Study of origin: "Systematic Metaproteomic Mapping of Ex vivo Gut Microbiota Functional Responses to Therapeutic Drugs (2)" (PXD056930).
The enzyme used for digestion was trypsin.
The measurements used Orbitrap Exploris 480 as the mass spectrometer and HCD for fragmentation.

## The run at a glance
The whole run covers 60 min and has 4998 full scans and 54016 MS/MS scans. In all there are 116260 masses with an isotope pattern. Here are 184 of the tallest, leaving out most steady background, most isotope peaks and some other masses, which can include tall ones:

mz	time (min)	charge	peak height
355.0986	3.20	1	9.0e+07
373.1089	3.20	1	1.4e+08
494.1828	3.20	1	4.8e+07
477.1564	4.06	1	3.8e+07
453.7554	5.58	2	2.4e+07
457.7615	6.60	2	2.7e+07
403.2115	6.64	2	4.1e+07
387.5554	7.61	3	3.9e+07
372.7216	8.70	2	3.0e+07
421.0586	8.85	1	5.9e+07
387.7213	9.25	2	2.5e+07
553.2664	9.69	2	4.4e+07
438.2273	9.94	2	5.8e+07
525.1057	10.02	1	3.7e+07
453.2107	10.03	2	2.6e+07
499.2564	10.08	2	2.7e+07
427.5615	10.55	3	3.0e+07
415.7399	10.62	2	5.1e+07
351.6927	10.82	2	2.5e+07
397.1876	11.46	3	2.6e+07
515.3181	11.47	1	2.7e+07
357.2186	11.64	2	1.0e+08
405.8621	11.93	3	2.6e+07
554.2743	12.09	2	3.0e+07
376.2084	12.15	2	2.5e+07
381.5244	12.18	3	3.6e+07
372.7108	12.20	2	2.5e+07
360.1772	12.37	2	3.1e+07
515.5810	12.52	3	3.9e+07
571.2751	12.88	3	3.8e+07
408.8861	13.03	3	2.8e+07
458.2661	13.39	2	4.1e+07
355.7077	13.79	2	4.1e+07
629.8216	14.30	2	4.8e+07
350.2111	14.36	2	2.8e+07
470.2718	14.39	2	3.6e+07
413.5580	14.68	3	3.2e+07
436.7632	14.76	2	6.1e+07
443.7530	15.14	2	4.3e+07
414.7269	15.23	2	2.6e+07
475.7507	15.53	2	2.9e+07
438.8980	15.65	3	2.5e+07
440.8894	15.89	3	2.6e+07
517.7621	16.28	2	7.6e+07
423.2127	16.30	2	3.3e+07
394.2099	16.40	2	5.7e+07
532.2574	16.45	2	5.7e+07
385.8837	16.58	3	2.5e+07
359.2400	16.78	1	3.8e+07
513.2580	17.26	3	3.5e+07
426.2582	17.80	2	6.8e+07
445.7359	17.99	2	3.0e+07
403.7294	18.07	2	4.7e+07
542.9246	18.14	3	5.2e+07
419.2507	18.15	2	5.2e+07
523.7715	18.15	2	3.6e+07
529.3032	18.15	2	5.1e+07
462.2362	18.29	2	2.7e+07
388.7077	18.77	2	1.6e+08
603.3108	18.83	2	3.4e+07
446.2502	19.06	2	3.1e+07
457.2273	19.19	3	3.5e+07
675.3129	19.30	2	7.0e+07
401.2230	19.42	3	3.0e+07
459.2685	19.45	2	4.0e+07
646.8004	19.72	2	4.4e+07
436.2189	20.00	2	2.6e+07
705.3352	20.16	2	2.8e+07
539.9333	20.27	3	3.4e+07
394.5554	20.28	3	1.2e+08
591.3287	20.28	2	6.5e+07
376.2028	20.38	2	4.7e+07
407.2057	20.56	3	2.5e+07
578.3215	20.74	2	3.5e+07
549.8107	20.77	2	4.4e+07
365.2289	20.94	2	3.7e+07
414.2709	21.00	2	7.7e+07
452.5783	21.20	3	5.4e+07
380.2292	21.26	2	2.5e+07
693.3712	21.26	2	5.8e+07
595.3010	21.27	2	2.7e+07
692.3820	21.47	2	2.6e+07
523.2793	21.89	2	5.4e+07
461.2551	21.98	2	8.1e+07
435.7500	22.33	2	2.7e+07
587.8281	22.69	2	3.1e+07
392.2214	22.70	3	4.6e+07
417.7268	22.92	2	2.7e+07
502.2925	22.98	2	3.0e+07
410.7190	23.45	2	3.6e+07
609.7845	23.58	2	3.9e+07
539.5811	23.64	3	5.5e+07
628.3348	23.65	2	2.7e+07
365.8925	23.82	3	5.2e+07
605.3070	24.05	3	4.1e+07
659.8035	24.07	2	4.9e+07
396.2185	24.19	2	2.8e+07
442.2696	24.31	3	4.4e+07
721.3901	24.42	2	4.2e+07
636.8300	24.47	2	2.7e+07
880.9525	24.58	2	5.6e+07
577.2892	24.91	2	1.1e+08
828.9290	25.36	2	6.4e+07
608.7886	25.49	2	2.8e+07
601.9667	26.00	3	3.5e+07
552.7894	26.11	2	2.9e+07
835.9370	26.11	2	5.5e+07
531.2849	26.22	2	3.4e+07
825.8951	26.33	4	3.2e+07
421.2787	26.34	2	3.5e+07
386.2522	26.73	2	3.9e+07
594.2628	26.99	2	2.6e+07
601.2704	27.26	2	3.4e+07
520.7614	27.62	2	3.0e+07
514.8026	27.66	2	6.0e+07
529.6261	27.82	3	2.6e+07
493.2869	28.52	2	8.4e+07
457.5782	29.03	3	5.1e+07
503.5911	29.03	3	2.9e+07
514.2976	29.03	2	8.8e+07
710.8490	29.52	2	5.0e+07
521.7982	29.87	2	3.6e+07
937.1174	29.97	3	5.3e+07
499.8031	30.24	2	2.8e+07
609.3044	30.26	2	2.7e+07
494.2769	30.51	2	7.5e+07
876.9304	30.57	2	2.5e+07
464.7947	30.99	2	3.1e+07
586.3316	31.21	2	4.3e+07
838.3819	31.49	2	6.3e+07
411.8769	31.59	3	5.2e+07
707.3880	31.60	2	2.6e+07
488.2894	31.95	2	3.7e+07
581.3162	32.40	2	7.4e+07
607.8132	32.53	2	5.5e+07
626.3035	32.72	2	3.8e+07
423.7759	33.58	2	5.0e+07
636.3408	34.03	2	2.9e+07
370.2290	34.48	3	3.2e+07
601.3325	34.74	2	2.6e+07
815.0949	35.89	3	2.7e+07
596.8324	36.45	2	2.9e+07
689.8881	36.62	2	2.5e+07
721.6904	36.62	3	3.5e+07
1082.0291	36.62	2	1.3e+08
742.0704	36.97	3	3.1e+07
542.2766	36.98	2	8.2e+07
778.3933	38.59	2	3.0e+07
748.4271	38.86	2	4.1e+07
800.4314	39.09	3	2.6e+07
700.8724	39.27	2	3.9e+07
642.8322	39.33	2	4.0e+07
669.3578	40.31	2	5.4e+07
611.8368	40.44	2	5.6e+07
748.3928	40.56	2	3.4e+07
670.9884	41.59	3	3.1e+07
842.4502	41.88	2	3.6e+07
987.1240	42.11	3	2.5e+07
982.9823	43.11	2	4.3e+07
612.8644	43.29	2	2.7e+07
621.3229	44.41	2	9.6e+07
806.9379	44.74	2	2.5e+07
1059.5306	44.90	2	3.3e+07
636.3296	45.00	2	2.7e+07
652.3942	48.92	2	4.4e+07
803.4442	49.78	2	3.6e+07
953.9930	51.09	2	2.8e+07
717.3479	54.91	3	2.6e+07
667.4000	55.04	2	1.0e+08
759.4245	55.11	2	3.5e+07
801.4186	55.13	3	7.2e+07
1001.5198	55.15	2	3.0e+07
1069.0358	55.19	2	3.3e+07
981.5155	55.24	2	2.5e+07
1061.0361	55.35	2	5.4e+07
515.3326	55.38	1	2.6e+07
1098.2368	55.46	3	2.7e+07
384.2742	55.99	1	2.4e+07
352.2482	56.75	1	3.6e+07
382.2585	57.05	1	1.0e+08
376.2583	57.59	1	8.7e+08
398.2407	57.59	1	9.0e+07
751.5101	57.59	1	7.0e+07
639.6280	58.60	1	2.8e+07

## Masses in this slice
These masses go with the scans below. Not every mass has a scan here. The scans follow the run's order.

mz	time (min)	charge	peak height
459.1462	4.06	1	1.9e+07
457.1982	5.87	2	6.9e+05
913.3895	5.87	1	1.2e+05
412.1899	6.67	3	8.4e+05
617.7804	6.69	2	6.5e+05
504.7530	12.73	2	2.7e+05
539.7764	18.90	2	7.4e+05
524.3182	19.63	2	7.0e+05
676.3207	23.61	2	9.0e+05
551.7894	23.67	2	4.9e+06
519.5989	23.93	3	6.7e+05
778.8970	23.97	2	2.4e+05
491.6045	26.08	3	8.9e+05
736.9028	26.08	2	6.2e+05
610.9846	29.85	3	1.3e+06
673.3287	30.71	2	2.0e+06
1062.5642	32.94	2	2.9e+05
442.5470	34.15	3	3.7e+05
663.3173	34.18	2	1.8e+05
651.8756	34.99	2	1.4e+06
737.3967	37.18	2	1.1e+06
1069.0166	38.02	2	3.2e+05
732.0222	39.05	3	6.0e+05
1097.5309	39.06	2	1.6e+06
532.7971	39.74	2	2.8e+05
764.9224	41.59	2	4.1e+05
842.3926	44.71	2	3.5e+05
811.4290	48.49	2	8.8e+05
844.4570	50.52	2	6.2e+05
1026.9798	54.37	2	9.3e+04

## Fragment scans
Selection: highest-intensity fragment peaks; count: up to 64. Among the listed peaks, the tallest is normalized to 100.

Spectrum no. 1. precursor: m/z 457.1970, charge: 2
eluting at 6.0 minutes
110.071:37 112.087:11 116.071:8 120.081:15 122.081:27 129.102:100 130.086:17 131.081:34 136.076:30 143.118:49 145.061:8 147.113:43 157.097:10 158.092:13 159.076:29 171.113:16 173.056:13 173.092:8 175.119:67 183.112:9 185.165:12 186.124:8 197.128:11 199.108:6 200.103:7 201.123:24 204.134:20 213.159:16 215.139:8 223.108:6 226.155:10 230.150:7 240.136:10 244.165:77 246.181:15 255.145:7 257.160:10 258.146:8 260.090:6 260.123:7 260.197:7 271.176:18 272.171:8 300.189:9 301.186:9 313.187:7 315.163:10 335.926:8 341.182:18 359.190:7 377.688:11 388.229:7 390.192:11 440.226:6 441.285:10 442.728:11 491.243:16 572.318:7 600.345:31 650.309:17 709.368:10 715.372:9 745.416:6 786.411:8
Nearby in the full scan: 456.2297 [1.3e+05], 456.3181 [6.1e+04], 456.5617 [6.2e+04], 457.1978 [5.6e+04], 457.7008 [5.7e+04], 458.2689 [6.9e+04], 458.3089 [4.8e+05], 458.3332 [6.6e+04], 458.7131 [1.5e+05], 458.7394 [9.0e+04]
Marked peaks: 147.11 (y(1)) | 204.13 (y(2)) | 390.19 (y(4)) | 491.24 (y(5)) | 173.06 (b(2)) | 260.09 (b(3)) | 129.10 (y(1)-H2O) | 130.09 (y(1)-NH3) | 186.12 (y(2)-H2O) | 315.16 (y(3)-H2O) | 145.06 (a(2)) | 136.08 (Y immonium)
Best candidate: DGSYTGEGK [0.90]

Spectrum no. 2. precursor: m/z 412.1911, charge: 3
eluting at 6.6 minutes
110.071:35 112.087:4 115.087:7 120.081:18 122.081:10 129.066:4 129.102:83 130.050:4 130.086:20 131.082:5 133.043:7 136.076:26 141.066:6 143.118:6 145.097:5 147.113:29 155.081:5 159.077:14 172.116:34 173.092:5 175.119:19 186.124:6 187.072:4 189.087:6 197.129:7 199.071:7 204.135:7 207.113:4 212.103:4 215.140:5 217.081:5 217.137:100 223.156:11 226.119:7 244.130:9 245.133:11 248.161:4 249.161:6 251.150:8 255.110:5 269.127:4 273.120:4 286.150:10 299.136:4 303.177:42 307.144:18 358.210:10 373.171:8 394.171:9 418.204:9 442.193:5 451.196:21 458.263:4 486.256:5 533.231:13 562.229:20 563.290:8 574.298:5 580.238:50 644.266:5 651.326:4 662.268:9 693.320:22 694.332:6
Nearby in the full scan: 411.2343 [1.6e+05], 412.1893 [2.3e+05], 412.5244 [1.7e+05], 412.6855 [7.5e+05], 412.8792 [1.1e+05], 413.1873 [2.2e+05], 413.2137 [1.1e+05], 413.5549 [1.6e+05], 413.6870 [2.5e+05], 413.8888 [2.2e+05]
Marked peaks: 175.12 (y(1)) | 303.18 (y(2)) | 418.20 (y(3)) | 533.23 (y(4)) | 662.27 (y(5)) | 244.13 (b(2)) | 373.17 (b(3)) | 486.26 (b(4)) | 286.15 (y(2)-NH3) | 644.27 (y(5)-H2O) | 226.12 (b(2)-H2O) | 458.26 (a(4)) | 112.09 (R-NH3 immonium)
Best candidate: DKEISEDDQR [0.99]

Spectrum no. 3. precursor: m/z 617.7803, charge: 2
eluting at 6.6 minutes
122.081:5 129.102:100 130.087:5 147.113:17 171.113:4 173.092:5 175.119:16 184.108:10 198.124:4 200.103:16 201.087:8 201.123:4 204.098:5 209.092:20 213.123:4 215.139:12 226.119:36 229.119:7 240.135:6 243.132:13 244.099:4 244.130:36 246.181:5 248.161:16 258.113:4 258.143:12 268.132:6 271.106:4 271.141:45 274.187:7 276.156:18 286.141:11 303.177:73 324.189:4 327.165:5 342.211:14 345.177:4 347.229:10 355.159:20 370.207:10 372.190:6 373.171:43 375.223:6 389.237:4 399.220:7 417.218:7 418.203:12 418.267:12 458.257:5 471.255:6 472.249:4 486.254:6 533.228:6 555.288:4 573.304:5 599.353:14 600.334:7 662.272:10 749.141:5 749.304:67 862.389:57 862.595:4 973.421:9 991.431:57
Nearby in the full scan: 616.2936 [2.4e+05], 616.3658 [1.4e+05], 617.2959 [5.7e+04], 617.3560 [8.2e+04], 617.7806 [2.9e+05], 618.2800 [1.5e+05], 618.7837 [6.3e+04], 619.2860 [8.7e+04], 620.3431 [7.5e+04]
The same neutral mass as scan 2, in a different charge state and at about the same time. Shared peaks include that scan's b(2), b(3), b(4), y(1), y(2), y(3), y(4) and y(5).
Marked peaks: 175.12 (y(1)) | 303.18 (y(2)) | 418.20 (y(3)) | 533.23 (y(4)) | 662.27 (y(5)) | 749.30 (y(6)) | 862.39 (y(7)) | 991.43 (y(8)) | 244.13 (b(2)) | 373.17 (b(3)) | 486.25 (b(4)) | 973.42 (y(8)-H2O) | 226.12 (b(2)-H2O) | 355.16 (b(3)-H2O) | 345.18 (a(3)) | 458.26 (a(4)) | 201.12 (int IS) | 215.14 (int EI-CO) | 240.14 (int KE-H2O) | 243.13 (int EI) | 258.14 (int KE)
Best candidate: DKEISEDDQR [0.99]

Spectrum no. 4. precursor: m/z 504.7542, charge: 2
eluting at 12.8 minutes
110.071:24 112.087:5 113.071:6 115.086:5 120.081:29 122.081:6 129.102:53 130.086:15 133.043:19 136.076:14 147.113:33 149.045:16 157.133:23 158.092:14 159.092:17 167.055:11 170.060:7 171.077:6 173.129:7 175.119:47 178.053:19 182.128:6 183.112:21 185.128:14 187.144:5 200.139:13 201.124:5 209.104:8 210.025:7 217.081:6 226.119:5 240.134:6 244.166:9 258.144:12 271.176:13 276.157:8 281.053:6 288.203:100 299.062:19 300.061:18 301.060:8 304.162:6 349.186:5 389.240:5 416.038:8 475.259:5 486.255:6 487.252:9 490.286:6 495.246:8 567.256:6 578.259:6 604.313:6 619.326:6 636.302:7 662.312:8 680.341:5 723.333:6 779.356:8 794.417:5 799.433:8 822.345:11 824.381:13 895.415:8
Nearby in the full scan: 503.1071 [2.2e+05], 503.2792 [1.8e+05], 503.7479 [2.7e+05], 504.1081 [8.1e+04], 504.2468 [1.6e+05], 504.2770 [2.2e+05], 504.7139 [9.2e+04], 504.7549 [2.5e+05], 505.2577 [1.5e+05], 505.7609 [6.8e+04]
Marked peaks: 147.11 (y(1)) | 349.19 (y(3)) | 636.30 (y(6)) | 723.33 (y(7)) | 824.38 (y(8)) | 895.42 (y(9)) | 185.13 (b(2)) | 129.10 (y(1)-H2O) | 130.09 (y(1)-NH3) | 157.13 (a(2))
Best candidate: LATSSAEAMK [0.99]
Probable co-eluting peptide: QVC[Carbamidomethyl]ETLEK, 2+, precursor 503.75. Ions: 276.16 (y(2)) | 389.24 (y(3)) | 490.29 (y(4)) | 619.33 (y(5)) | 779.36 (y(6))

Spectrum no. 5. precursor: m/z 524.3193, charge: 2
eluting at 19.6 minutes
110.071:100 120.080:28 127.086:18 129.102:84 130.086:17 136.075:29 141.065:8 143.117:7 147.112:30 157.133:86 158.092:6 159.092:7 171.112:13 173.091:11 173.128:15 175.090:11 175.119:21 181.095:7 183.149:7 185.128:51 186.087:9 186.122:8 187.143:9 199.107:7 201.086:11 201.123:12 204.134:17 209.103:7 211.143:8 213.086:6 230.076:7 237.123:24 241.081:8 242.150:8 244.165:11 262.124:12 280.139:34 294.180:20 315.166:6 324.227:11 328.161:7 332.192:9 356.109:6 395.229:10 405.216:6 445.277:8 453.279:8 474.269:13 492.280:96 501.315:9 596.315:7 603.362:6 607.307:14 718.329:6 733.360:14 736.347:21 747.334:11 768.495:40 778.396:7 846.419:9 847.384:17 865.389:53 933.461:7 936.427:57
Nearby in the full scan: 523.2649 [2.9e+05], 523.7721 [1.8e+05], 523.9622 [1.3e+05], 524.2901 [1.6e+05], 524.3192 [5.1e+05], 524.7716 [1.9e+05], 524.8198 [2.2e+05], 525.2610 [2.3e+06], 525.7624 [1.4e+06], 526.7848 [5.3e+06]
Marked peaks: 147.11 (y(1)) | 204.13 (y(2)) | 332.19 (y(3)) | 445.28 (y(4)) | 768.50 (y(7)) | 453.28 (y(8)++) | 280.14 (b(3)) | 603.36 (b(6)) | 129.10 (y(1)-H2O) | 130.09 (y(1)-NH3) | 186.12 (y(2)-H2O) | 315.17 (y(3)-NH3) | 324.23 (int PLL) | 110.07 (H immonium)
Best candidate: AAHPLLLQGK [0.99]
Probable co-eluting peptide: LAEEDPTFK, 2+, precursor 525.26. Ions: 185.13 (b(2)) | 294.18 (y(2)) | 395.23 (y(3)) | 492.28 (y(4)) | 607.31 (y(5)) | 736.35 (y(6)) | 865.39 (y(7)) | 936.43 (y(8))

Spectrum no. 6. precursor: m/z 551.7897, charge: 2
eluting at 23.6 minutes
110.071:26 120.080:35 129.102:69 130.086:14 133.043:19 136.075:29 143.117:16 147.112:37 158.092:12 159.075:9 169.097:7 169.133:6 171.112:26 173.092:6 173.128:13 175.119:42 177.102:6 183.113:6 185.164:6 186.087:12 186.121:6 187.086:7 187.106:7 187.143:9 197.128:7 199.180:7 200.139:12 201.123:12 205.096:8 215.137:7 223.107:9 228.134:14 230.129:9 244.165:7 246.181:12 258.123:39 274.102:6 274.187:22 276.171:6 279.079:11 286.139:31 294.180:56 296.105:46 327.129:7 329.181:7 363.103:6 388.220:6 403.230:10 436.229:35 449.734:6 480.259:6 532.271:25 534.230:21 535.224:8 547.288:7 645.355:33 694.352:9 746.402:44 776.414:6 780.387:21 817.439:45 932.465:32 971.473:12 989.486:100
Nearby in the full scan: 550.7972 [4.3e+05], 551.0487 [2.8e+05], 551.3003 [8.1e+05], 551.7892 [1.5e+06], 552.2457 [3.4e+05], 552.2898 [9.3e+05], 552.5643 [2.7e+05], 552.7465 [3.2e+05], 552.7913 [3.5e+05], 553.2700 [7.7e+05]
Marked peaks: 175.12 (y(1)) | 274.19 (y(2)) | 403.23 (y(3)) | 532.27 (y(4)) | 645.36 (y(5)) | 746.40 (y(6)) | 817.44 (y(7)) | 932.47 (y(8)) | 989.49 (y(9)) | 171.11 (b(2)) | 286.14 (b(3)) | 158.09 (y(1)-NH3) | 971.47 (y(9)-H2O) | 143.12 (a(2))
Best candidate: IGDATLEEVR [0.99]

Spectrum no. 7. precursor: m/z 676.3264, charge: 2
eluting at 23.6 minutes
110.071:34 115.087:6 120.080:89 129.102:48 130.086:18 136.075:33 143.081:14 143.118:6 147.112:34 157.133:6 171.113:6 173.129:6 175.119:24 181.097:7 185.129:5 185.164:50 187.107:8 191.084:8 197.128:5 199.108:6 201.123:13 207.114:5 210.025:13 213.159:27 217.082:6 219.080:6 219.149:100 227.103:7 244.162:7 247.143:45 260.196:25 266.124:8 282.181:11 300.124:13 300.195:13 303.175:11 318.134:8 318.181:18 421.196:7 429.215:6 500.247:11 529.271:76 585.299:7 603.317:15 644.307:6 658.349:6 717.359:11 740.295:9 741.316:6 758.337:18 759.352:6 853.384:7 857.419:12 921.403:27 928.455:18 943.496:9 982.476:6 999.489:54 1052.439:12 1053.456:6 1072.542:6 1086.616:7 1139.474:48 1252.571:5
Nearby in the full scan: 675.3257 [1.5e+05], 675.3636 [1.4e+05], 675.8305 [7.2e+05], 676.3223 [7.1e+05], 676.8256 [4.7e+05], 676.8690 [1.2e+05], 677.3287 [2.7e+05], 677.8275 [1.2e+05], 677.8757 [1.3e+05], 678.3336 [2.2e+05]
Marked peaks: 175.12 (y(1)) | 303.18 (y(2)) | 529.27 (y(4)) | 644.31 (y(5)) | 758.34 (y(6)) | 921.40 (y(7)) | 1052.44 (y(8)) | 1139.47 (y(9)) | 1252.57 (y(10)) | 213.16 (b(2)) | 300.20 (b(3)) | 741.32 (y(6)-NH3) | 282.18 (b(3)-H2O) | 185.16 (a(2)) | 136.08 (Y immonium)
Best candidate: VLSMYNDPEQR [0.90]

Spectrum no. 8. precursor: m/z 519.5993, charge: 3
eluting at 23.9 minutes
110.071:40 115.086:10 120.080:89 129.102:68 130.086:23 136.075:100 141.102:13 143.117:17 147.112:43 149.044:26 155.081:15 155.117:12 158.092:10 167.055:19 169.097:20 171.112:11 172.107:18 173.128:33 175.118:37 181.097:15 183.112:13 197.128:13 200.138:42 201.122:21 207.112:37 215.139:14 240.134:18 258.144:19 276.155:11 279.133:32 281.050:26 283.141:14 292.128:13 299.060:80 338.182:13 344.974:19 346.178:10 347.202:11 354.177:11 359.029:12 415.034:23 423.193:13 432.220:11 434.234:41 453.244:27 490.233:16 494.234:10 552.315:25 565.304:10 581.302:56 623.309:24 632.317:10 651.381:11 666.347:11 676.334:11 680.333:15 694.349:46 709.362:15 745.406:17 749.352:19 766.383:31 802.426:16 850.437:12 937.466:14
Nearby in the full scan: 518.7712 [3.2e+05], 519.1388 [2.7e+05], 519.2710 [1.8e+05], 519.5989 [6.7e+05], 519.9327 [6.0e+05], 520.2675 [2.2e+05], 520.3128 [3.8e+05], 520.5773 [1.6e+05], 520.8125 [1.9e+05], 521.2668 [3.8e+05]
Marked peaks: 175.12 (y(1)) | 347.20 (y(3)) | 434.23 (y(4)) | 581.30 (y(5)) | 709.36 (y(6)) | 766.38 (y(7)) | 432.22 (y(8)++) | 201.12 (b(2)) | 338.18 (b(3)) | 623.31 (b(6)) | 694.35 (b(7)) | 158.09 (y(1)-NH3) | 346.18 (y(6)-H2O++) | 749.35 (y(7)-NH3) | 183.11 (b(2)-H2O) | 676.33 (b(7)-H2O) | 173.13 (a(2)) | 283.14 (int PGQ) | 354.18 (int APGQ) | 110.07 (H immonium) | 120.08 (F immonium)
Best candidate: TVHGLDAPGQFSTAR [0.99]

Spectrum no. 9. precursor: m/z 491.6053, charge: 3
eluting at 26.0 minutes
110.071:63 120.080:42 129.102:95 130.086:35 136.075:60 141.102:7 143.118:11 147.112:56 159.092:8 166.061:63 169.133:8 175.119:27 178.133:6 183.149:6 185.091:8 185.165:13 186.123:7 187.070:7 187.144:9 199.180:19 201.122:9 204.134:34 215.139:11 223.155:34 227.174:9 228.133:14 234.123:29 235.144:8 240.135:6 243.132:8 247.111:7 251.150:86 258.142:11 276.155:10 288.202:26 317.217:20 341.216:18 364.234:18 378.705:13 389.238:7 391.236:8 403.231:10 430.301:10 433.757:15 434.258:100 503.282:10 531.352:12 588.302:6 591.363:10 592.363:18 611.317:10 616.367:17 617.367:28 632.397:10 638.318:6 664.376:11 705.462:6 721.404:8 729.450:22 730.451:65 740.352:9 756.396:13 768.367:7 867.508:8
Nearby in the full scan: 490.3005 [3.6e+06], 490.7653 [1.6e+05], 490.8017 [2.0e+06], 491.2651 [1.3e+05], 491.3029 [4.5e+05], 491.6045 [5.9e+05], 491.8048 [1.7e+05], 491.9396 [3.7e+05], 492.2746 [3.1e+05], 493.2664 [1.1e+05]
Marked peaks: 147.11 (y(1)) | 204.13 (y(2)) | 317.22 (y(3)) | 430.30 (y(4)) | 531.35 (y(5)) | 632.40 (y(6)) | 391.24 (b(3)) | 611.32 (b(5)) | 740.35 (b(6)) | 129.10 (y(1)-H2O) | 130.09 (y(1)-NH3) | 186.12 (y(2)-H2O) | 136.08 (Y immonium)
Best candidate: KYVYGETTTLIGK [0.99]

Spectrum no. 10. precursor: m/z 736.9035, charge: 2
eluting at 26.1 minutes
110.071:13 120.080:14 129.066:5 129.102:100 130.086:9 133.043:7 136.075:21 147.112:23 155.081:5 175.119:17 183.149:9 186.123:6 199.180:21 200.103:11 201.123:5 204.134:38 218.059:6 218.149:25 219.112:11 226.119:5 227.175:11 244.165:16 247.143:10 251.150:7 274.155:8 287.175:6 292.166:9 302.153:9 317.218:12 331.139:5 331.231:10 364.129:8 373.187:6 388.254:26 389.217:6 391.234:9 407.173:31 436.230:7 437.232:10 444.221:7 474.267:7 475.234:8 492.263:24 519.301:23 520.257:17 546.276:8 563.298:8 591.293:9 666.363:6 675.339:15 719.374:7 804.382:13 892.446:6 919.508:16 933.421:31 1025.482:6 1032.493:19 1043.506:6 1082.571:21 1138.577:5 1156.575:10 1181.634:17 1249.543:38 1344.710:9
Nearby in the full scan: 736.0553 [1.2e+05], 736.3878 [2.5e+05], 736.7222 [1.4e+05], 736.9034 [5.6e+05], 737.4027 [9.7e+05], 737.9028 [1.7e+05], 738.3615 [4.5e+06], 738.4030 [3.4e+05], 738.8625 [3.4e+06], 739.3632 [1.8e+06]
Same neutral mass as scan 9, in a different charge state and at about the same time. The peaks in common include that scan's b(3), y(1), y(2) and y(3).
Marked peaks: 147.11 (y(1)) | 204.13 (y(2)) | 317.22 (y(3)) | 919.51 (y(9)) | 1082.57 (y(10)) | 1181.63 (y(11)) | 1344.71 (y(12)) | 292.17 (b(2)) | 391.23 (b(3)) | 1043.51 (b(9)) | 1156.58 (b(10)) | 129.10 (y(1)-H2O) | 130.09 (y(1)-NH3) | 186.12 (y(2)-H2O) | 274.16 (b(2)-H2O) | 1025.48 (b(9)-H2O) | 1138.58 (b(10)-H2O) | 136.08 (Y immonium)
Best candidate: KYVYGETTTLIGK [0.99]

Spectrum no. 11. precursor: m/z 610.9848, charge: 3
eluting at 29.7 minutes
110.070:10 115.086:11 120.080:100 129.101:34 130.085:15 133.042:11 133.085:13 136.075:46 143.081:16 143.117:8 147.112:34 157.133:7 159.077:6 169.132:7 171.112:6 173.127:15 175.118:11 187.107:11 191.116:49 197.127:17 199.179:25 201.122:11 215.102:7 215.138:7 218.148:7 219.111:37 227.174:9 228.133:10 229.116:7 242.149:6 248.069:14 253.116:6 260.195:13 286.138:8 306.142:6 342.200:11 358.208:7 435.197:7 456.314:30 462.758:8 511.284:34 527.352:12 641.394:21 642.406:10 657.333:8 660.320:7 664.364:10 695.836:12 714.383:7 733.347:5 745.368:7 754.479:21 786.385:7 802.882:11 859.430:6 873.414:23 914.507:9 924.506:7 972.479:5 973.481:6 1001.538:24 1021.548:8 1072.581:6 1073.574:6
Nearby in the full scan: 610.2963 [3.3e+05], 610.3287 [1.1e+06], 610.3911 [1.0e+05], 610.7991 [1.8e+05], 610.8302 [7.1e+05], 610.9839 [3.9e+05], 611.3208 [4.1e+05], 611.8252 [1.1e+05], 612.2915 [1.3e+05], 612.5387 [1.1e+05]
Marked peaks: 147.11 (y(1)) | 218.15 (y(2)) | 435.20 (y(4)) | 660.32 (y(13)++) | 695.84 (y(14)++) | 745.37 (y(15)++) | 802.88 (y(16)++) | 859.43 (y(17)++) | 227.17 (b(2)) | 342.20 (b(3)) | 129.10 (y(1)-H2O) | 130.09 (y(1)-NH3) | 201.12 (y(2)-NH3) | 873.41 (y(8)-NH3) | 199.18 (a(2)) | 242.15 (int VAA) | 286.14 (int DVA) | 133.04 (C(cam) immonium)
Best candidate: ILDVAAATADRDAIGC[Carbamidomethyl]AK [0.90]

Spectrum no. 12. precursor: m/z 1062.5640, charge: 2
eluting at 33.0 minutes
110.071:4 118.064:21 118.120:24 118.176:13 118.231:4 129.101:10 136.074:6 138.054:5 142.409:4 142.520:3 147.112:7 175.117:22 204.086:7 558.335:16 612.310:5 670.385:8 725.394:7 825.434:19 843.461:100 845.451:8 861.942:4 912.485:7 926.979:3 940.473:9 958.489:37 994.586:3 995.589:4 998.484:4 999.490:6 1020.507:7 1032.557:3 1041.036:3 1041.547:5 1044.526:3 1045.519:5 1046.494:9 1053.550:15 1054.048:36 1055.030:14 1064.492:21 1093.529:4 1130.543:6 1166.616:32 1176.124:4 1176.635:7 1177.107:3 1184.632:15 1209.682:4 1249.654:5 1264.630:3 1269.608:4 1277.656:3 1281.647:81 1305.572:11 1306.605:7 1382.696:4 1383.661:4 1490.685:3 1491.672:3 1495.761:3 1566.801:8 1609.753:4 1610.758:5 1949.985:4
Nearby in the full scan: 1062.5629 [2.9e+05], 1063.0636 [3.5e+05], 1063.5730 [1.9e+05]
Marked peaks: none
Best candidate: unknown

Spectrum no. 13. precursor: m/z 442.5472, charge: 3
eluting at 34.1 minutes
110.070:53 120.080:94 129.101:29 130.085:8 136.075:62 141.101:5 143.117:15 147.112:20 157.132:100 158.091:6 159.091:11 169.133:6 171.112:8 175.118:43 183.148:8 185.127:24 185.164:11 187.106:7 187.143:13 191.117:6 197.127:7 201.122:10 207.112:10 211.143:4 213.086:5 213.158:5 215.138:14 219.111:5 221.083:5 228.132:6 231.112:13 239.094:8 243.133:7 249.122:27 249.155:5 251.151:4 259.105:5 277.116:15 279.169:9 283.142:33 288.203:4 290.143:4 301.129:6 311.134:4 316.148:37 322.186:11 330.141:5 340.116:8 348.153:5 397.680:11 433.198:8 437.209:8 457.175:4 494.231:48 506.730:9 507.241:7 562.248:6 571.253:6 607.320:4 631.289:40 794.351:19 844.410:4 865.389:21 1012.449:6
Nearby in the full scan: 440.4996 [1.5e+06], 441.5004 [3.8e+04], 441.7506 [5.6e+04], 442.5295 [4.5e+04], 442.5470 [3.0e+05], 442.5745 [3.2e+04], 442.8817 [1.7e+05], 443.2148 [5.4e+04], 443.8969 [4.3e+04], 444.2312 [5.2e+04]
Marked peaks: 175.12 (y(1)) | 290.14 (y(2)) | 437.21 (y(3)) | 219.11 (y(3)++) | 494.23 (y(4)) | 631.29 (y(5)) | 316.15 (y(5)++) | 794.35 (y(6)) | 397.68 (y(6)++) | 865.39 (y(7)) | 433.20 (y(7)++) | 1012.45 (y(8)) | 506.73 (y(8)++) | 571.25 (y(9)++) | 185.13 (b(2)) | 158.09 (y(1)-NH3) | 562.25 (y(9)-H2O++) | 157.13 (a(2)) | 215.14 (int LE-CO) | 243.13 (int LE) | 249.12 (int EF-CO) | 259.11 (int EF-H2O) | 277.12 (int EF) | 301.13 (int YH) | 330.14 (int EFA-H2O) | 348.15 (int EFA) | 110.07 (H immonium) | 120.08 (F immonium) | 136.08 (Y immonium)
Best candidate: ALEFAYHGFDR [0.99]

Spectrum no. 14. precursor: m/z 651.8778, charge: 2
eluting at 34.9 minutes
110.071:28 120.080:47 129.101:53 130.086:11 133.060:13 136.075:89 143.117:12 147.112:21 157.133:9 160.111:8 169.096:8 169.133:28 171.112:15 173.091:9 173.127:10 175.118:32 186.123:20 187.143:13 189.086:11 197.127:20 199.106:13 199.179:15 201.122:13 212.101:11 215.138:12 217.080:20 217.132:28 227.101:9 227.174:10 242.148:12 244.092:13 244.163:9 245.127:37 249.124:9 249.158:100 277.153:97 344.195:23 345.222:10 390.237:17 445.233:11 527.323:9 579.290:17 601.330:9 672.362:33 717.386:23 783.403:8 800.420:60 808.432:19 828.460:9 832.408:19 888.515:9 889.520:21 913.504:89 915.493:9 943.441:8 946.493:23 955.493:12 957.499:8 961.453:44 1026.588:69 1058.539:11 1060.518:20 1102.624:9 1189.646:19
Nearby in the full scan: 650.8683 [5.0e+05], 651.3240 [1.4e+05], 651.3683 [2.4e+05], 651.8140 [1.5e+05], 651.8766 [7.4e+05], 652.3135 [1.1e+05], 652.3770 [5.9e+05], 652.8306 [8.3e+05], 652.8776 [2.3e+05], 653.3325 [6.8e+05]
Marked peaks: 601.33 (y(5)) | 672.36 (y(6)) | 800.42 (y(7)) | 913.50 (y(8)) | 1026.59 (y(9)) | 1189.65 (y(10)) | 277.15 (b(2)) | 390.24 (b(3)) | 201.12 (y(2)-H2O) | 783.40 (y(7)-NH3) | 249.16 (a(2)) | 199.11 (int PE-CO) | 199.18 (int IL-CO) | 227.10 (int PE) | 227.17 (int IL) | 242.15 (int LQ) | 136.08 (Y immonium)
Best candidate: IYILQARPETV [0.99]

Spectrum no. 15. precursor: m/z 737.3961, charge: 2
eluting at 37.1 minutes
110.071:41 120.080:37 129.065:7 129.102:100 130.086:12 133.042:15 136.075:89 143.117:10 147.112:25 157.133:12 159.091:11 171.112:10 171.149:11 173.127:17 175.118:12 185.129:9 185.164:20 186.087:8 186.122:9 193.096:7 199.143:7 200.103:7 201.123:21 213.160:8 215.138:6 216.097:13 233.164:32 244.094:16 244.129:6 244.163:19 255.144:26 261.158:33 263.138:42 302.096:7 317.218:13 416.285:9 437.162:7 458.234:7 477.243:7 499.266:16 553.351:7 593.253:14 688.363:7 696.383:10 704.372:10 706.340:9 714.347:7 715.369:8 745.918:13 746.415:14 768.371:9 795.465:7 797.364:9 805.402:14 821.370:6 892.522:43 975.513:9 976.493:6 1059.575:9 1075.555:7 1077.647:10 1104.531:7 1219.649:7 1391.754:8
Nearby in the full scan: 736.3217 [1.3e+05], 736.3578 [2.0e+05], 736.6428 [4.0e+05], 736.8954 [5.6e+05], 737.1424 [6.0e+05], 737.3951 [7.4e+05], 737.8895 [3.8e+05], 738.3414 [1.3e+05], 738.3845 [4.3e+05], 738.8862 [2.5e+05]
Marked peaks: 255.14 (y(2)) | 499.27 (y(4)) | 714.35 (y(6)) | 1104.53 (y(9)) | 975.51 (b(8)) | 1219.65 (b(10)) | 110.07 (H immonium) | 120.08 (F immonium) | 136.08 (Y immonium)
Best candidate: KIQNYLSQPFHV [0.50]

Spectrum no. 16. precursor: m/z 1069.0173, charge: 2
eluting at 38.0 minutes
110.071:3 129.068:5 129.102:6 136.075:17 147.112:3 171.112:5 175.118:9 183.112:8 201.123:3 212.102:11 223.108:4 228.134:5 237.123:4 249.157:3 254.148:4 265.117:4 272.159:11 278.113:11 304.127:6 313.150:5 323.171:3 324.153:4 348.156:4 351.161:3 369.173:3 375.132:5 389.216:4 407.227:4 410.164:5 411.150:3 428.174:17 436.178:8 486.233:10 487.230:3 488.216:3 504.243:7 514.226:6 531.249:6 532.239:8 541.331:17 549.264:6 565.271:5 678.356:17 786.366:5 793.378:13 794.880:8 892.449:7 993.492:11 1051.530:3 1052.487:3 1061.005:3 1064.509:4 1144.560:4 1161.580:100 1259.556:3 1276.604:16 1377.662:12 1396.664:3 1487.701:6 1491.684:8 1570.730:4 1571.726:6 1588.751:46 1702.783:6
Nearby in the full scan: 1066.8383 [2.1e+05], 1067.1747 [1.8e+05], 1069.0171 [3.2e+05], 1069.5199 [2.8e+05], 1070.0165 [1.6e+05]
Marked peaks: 175.12 (y(1)) | 565.27 (y(4)) | 678.36 (y(5)) | 793.38 (y(6)) | 892.45 (y(7)) | 993.49 (y(8)) | 1161.58 (y(10)) | 1276.60 (y(11)) | 1377.66 (y(12)) | 1491.68 (y(13)) | 1588.75 (y(14)) | 794.88 (y(14)++) | 1702.78 (y(15)) | 171.11 (b(2)) | 272.16 (b(3)) | 549.26 (b(5)) | 1144.56 (y(10)-NH3) | 1570.73 (y(14)-H2O) | 1571.73 (y(14)-NH3) | 786.37 (y(14)-NH3++) | 254.15 (b(3)-H2O) | 531.25 (b(5)-H2O) | 532.24 (b(5)-NH3) | 183.11 (int TV-H2O) | 201.12 (int TV) | 212.10 (int NP) | 228.13 (int LN) | 237.12 (int TY-CO) | 265.12 (int TY) | 278.11 (int YN) | 313.15 (int PNT) | 428.17 (int PNTN[Deamidated]) | 436.18 (int GTYN) | 504.24 (int LNFE) | 136.08 (Y immonium)
Best candidate: IGTYNPNTN[Deamidated]PATVDLNFER [0.99]

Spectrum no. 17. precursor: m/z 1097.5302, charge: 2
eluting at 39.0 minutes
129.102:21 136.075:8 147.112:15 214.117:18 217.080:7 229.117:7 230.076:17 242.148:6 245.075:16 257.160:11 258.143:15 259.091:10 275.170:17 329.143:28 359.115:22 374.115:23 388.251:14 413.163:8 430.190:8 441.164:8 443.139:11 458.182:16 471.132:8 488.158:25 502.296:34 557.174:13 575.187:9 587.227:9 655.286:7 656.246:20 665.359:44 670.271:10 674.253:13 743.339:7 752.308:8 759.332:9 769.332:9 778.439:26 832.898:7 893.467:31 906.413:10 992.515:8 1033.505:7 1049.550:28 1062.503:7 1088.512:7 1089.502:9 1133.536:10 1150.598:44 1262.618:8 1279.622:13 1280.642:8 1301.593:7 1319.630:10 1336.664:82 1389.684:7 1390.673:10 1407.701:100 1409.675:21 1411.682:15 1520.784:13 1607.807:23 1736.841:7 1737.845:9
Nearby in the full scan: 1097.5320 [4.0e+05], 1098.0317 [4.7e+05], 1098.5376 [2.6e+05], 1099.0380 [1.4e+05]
Marked peaks: 147.11 (y(1)) | 275.17 (y(2)) | 388.25 (y(3)) | 502.30 (y(4)) | 665.36 (y(5)) | 778.44 (y(6)) | 893.47 (y(7)) | 1049.55 (y(9)) | 1150.60 (y(10)) | 1279.62 (y(11)) | 1336.66 (y(12)) | 1407.70 (y(13)) | 1520.78 (y(14)) | 1607.81 (y(15)) | 1736.84 (y(16)) | 214.12 (b(2)) | 329.14 (b(3)) | 458.18 (b(4)) | 587.23 (b(5)) | 674.25 (b(6)) | 1301.59 (b(13)) | 129.10 (y(1)-H2O) | 257.16 (y(2)-H2O) | 258.14 (y(2)-NH3) | 1262.62 (y(11)-NH3) | 1319.63 (y(12)-NH3) | 1389.68 (y(13)-H2O) | 1390.67 (y(13)-NH3) | 441.16 (b(4)-NH3) | 656.25 (b(6)-H2O) | 769.33 (b(7)-H2O) | 430.19 (a(4)) | 1088.51 (precursor-H2O++) | 217.08 (int ES) | 229.12 (int DI) | 230.08 (int ND) | 242.15 (int LQ) | 245.08 (int DE) | 259.09 (int EE) | 359.12 (int NDE) | 374.12 (int DEE) | 488.16 (int NDEE) | 136.08 (Y immonium) | 1737.85 (y(16) iso1)
Best candidate: VNDEESIAGETGVDIYNLQK [0.99]

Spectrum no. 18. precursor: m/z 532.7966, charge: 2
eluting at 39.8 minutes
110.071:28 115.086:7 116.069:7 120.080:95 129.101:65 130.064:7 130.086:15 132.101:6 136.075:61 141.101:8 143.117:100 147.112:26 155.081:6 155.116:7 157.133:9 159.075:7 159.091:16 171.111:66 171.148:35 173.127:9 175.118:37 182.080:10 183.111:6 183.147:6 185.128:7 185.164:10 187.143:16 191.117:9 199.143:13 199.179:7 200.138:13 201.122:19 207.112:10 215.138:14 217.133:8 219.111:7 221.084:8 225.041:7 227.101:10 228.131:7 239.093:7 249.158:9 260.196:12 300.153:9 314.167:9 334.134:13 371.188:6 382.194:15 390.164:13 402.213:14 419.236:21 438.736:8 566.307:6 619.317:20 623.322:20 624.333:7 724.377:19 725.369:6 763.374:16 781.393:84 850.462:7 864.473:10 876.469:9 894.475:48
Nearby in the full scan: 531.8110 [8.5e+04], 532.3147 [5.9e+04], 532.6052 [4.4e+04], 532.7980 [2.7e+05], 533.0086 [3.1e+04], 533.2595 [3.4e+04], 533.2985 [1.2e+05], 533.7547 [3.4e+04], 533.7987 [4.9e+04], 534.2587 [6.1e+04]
Marked peaks: 175.12 (y(1)) | 419.24 (y(3)) | 566.31 (y(4)) | 623.32 (y(5)) | 724.38 (y(6)) | 781.39 (y(7)) | 894.48 (y(8)) | 171.11 (b(2)) | 402.21 (y(3)-NH3) | 382.19 (y(7)-H2O++) | 876.47 (y(8)-H2O) | 438.74 (y(8)-H2O++) | 143.12 (a(2)) | 159.08 (int GT) | 120.08 (F immonium)
Best candidate: AVIGTGFPFR [0.99]

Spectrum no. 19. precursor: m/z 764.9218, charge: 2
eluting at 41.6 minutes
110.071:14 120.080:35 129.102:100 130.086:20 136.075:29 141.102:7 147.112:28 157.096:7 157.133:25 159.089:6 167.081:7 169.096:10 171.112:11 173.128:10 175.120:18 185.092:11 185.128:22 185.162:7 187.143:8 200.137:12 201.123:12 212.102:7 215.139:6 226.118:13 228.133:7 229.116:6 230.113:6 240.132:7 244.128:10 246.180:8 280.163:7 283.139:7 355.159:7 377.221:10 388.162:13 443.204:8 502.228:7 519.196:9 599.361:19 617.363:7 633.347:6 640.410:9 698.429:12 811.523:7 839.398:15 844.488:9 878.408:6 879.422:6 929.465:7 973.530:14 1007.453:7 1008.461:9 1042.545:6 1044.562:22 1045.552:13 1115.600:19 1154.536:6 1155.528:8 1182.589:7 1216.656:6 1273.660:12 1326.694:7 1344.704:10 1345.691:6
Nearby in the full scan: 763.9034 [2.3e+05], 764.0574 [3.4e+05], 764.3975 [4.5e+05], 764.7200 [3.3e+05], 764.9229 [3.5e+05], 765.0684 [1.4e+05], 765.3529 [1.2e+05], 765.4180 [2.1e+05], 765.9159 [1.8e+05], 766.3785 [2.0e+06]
Marked peaks: 175.12 (y(1)) | 617.36 (y(5)) | 844.49 (y(7)) | 973.53 (y(8)) | 1044.56 (y(9)) | 1115.60 (y(10)) | 1216.66 (y(11)) | 1273.66 (y(12)) | 1344.70 (y(13)) | 185.13 (b(2)) | 599.36 (y(5)-H2O) | 1326.69 (y(13)-H2O) | 157.13 (a(2)) | 212.10 (int AGT-H2O) | 226.12 (int TAA-H2O) | 230.11 (int AGT) | 244.13 (int TAA)
Best candidate: ALAGTAAENLIETVR [0.99]

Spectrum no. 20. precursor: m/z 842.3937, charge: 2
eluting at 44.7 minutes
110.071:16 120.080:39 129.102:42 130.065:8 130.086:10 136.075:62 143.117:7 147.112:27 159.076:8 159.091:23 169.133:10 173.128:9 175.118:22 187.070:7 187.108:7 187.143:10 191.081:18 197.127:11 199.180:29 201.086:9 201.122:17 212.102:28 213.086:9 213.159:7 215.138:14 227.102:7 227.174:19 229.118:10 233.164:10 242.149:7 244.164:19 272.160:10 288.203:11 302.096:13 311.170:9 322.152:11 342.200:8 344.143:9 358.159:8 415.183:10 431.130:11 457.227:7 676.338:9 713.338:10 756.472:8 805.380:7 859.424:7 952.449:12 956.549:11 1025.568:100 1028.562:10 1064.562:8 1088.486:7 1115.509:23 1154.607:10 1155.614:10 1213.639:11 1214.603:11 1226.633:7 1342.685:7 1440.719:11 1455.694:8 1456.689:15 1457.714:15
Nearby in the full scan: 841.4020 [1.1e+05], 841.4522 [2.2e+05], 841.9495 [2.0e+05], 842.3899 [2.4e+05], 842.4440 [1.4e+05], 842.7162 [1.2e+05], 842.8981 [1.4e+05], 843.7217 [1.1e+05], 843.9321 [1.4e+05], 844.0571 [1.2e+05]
Marked peaks: 147.11 (y(1)) | 676.34 (y(6)) | 805.38 (y(7)) | 952.45 (y(8)) | 1115.51 (y(9)) | 713.34 (y(12)++) | 129.10 (y(1)-H2O) | 130.09 (y(1)-NH3) | 311.17 (int PNV) | 110.07 (H immonium) | 120.08 (F immonium) | 136.08 (Y immonium)
Best candidate: [Gln->pyro-Glu]-QFPNVYFEHATGYK [0.99]

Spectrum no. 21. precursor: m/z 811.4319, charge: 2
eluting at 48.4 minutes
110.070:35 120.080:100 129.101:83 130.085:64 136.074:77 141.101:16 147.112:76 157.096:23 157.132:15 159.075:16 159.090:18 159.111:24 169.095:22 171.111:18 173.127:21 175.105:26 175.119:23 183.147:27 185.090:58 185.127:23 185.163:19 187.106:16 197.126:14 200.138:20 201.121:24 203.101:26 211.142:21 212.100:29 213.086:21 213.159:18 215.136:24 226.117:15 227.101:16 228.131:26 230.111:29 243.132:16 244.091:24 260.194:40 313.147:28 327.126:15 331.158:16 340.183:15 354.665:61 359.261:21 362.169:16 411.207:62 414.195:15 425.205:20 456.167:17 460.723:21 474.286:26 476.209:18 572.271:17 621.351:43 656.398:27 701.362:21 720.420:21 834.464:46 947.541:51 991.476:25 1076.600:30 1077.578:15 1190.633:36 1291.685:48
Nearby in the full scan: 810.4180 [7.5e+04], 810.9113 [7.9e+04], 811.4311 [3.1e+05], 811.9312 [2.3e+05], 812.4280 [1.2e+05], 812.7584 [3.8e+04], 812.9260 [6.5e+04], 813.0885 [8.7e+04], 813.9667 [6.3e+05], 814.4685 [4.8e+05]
Marked peaks: 147.11 (y(1)) | 260.19 (y(2)) | 359.26 (y(3)) | 474.29 (y(4)) | 621.35 (y(5)) | 720.42 (y(6)) | 834.46 (y(7)) | 947.54 (y(8)) | 1076.60 (y(9)) | 1190.63 (y(10)) | 1291.69 (y(11)) | 203.10 (b(2)) | 331.16 (b(3)) | 129.10 (y(1)-H2O) | 130.09 (y(1)-NH3) | 701.36 (y(12)-H2O++) | 185.09 (b(2)-H2O) | 313.15 (b(3)-H2O) | 414.20 (b(4)-H2O) | 175.11 (a(2)) | 185.16 (int VL-CO) | 200.14 (int LN-CO) | 212.10 (int TQ-H2O) | 213.16 (int VL) | 215.14 (int EL-CO) | 228.13 (int LN) | 230.11 (int TQ) | 243.13 (int EL) | 244.09 (int NE) | 362.17 (int VFD) | 476.21 (int NVFD) | 120.08 (F immonium)
Best candidate: TTQTNELNVFDVLK [0.90]

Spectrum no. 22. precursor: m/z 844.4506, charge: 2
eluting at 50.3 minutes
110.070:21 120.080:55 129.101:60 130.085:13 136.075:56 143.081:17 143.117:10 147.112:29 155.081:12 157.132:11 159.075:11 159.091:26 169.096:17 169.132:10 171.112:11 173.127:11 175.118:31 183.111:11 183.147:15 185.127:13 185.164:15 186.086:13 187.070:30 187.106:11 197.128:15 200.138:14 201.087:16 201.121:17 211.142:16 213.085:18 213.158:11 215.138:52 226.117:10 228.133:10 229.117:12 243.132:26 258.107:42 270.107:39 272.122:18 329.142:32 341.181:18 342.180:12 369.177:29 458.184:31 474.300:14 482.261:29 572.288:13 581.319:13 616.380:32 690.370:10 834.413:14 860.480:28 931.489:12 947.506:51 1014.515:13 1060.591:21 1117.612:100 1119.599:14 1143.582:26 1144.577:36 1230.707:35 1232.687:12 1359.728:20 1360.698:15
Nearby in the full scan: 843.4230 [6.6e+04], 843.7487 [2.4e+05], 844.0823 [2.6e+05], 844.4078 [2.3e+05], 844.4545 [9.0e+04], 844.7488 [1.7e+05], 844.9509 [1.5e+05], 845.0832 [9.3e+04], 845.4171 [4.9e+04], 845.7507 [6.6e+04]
Marked peaks: 175.12 (y(1)) | 474.30 (y(4)) | 690.37 (y(6)) | 860.48 (y(8)) | 947.51 (y(9)) | 1060.59 (y(10)) | 1117.61 (y(11)) | 1230.71 (y(12)) | 1359.73 (y(13)) | 187.07 (b(2)) | 258.11 (b(3)) | 329.14 (b(4)) | 458.18 (b(5)) | 159.08 (a(2)) | 272.12 (int AAE)
Best candidate: DAAAEIGLSGLTDIVSR [0.99]

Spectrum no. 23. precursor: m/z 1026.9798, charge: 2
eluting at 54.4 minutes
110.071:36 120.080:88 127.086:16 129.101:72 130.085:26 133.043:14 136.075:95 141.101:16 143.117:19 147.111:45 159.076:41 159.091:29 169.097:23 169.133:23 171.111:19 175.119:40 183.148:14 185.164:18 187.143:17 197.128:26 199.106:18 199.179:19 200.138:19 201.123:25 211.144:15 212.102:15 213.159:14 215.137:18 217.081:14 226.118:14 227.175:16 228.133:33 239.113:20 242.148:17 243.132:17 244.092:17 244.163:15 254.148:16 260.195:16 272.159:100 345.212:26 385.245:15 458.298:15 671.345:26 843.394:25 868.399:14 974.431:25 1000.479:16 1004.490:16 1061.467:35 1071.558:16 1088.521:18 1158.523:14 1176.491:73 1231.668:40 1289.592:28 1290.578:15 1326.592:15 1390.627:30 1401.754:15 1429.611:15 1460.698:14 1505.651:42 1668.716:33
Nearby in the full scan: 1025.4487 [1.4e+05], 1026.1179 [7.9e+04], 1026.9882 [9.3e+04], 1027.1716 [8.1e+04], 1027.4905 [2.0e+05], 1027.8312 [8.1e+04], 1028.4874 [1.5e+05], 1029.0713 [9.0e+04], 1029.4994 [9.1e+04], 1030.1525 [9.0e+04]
Marked peaks: 175.12 (y(1)) | 671.35 (y(5)) | 843.39 (y(7)) | 974.43 (y(8)) | 1061.47 (y(9)) | 1176.49 (y(10)) | 1289.59 (y(11)) | 1390.63 (y(12)) | 1505.65 (y(13)) | 1668.72 (y(14)) | 159.08 (b(2)) | 272.16 (b(3)) | 385.25 (b(4)) | 254.15 (b(3)-H2O) | 244.16 (a(3)) | 187.14 (int TI-CO) | 197.13 (int TI-H2O) | 199.18 (int LL-CO) | 215.14 (int TI) | 217.08 (int DT) | 227.18 (int LL) | 120.08 (F immonium) | 136.08 (Y immonium)
Best candidate: SALLYDTIDSMGDFYVSR [0.99]

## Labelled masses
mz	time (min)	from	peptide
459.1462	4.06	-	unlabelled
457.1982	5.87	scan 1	DGSYTGEGK
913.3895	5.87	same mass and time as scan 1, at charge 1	DGSYTGEGK
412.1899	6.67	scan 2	DKEISEDDQR
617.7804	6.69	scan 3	DKEISEDDQR
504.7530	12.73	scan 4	LATSSAEAMK
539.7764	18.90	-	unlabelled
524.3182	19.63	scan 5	AAHPLLLQGK
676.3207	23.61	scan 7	VLSMYNDPEQR
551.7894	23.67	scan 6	IGDATLEEVR
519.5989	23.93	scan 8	TVHGLDAPGQFSTAR
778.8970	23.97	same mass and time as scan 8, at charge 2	TVHGLDAPGQFSTAR
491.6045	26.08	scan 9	KYVYGETTTLIGK
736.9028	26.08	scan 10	KYVYGETTTLIGK
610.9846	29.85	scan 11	ILDVAAATADRDAIGC[Carbamidomethyl]AK
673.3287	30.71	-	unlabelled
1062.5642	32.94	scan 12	unlabelled
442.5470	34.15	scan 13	ALEFAYHGFDR
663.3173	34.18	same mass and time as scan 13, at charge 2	ALEFAYHGFDR
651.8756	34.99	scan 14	IYILQARPETV
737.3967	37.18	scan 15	KIQNYLSQPFHV (uncertain)
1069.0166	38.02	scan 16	IGTYNPNTN[Deamidated]PATVDLNFER
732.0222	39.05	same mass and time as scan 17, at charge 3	VNDEESIAGETGVDIYNLQK
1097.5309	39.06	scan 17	VNDEESIAGETGVDIYNLQK
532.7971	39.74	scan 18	AVIGTGFPFR
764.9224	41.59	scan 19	ALAGTAAENLIETVR
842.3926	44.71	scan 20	[Gln->pyro-Glu]-QFPNVYFEHATGYK
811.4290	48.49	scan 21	TTQTNELNVFDVLK
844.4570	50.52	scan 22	DAAAEIGLSGLTDIVSR
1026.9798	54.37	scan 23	SALLYDTIDSMGDFYVSR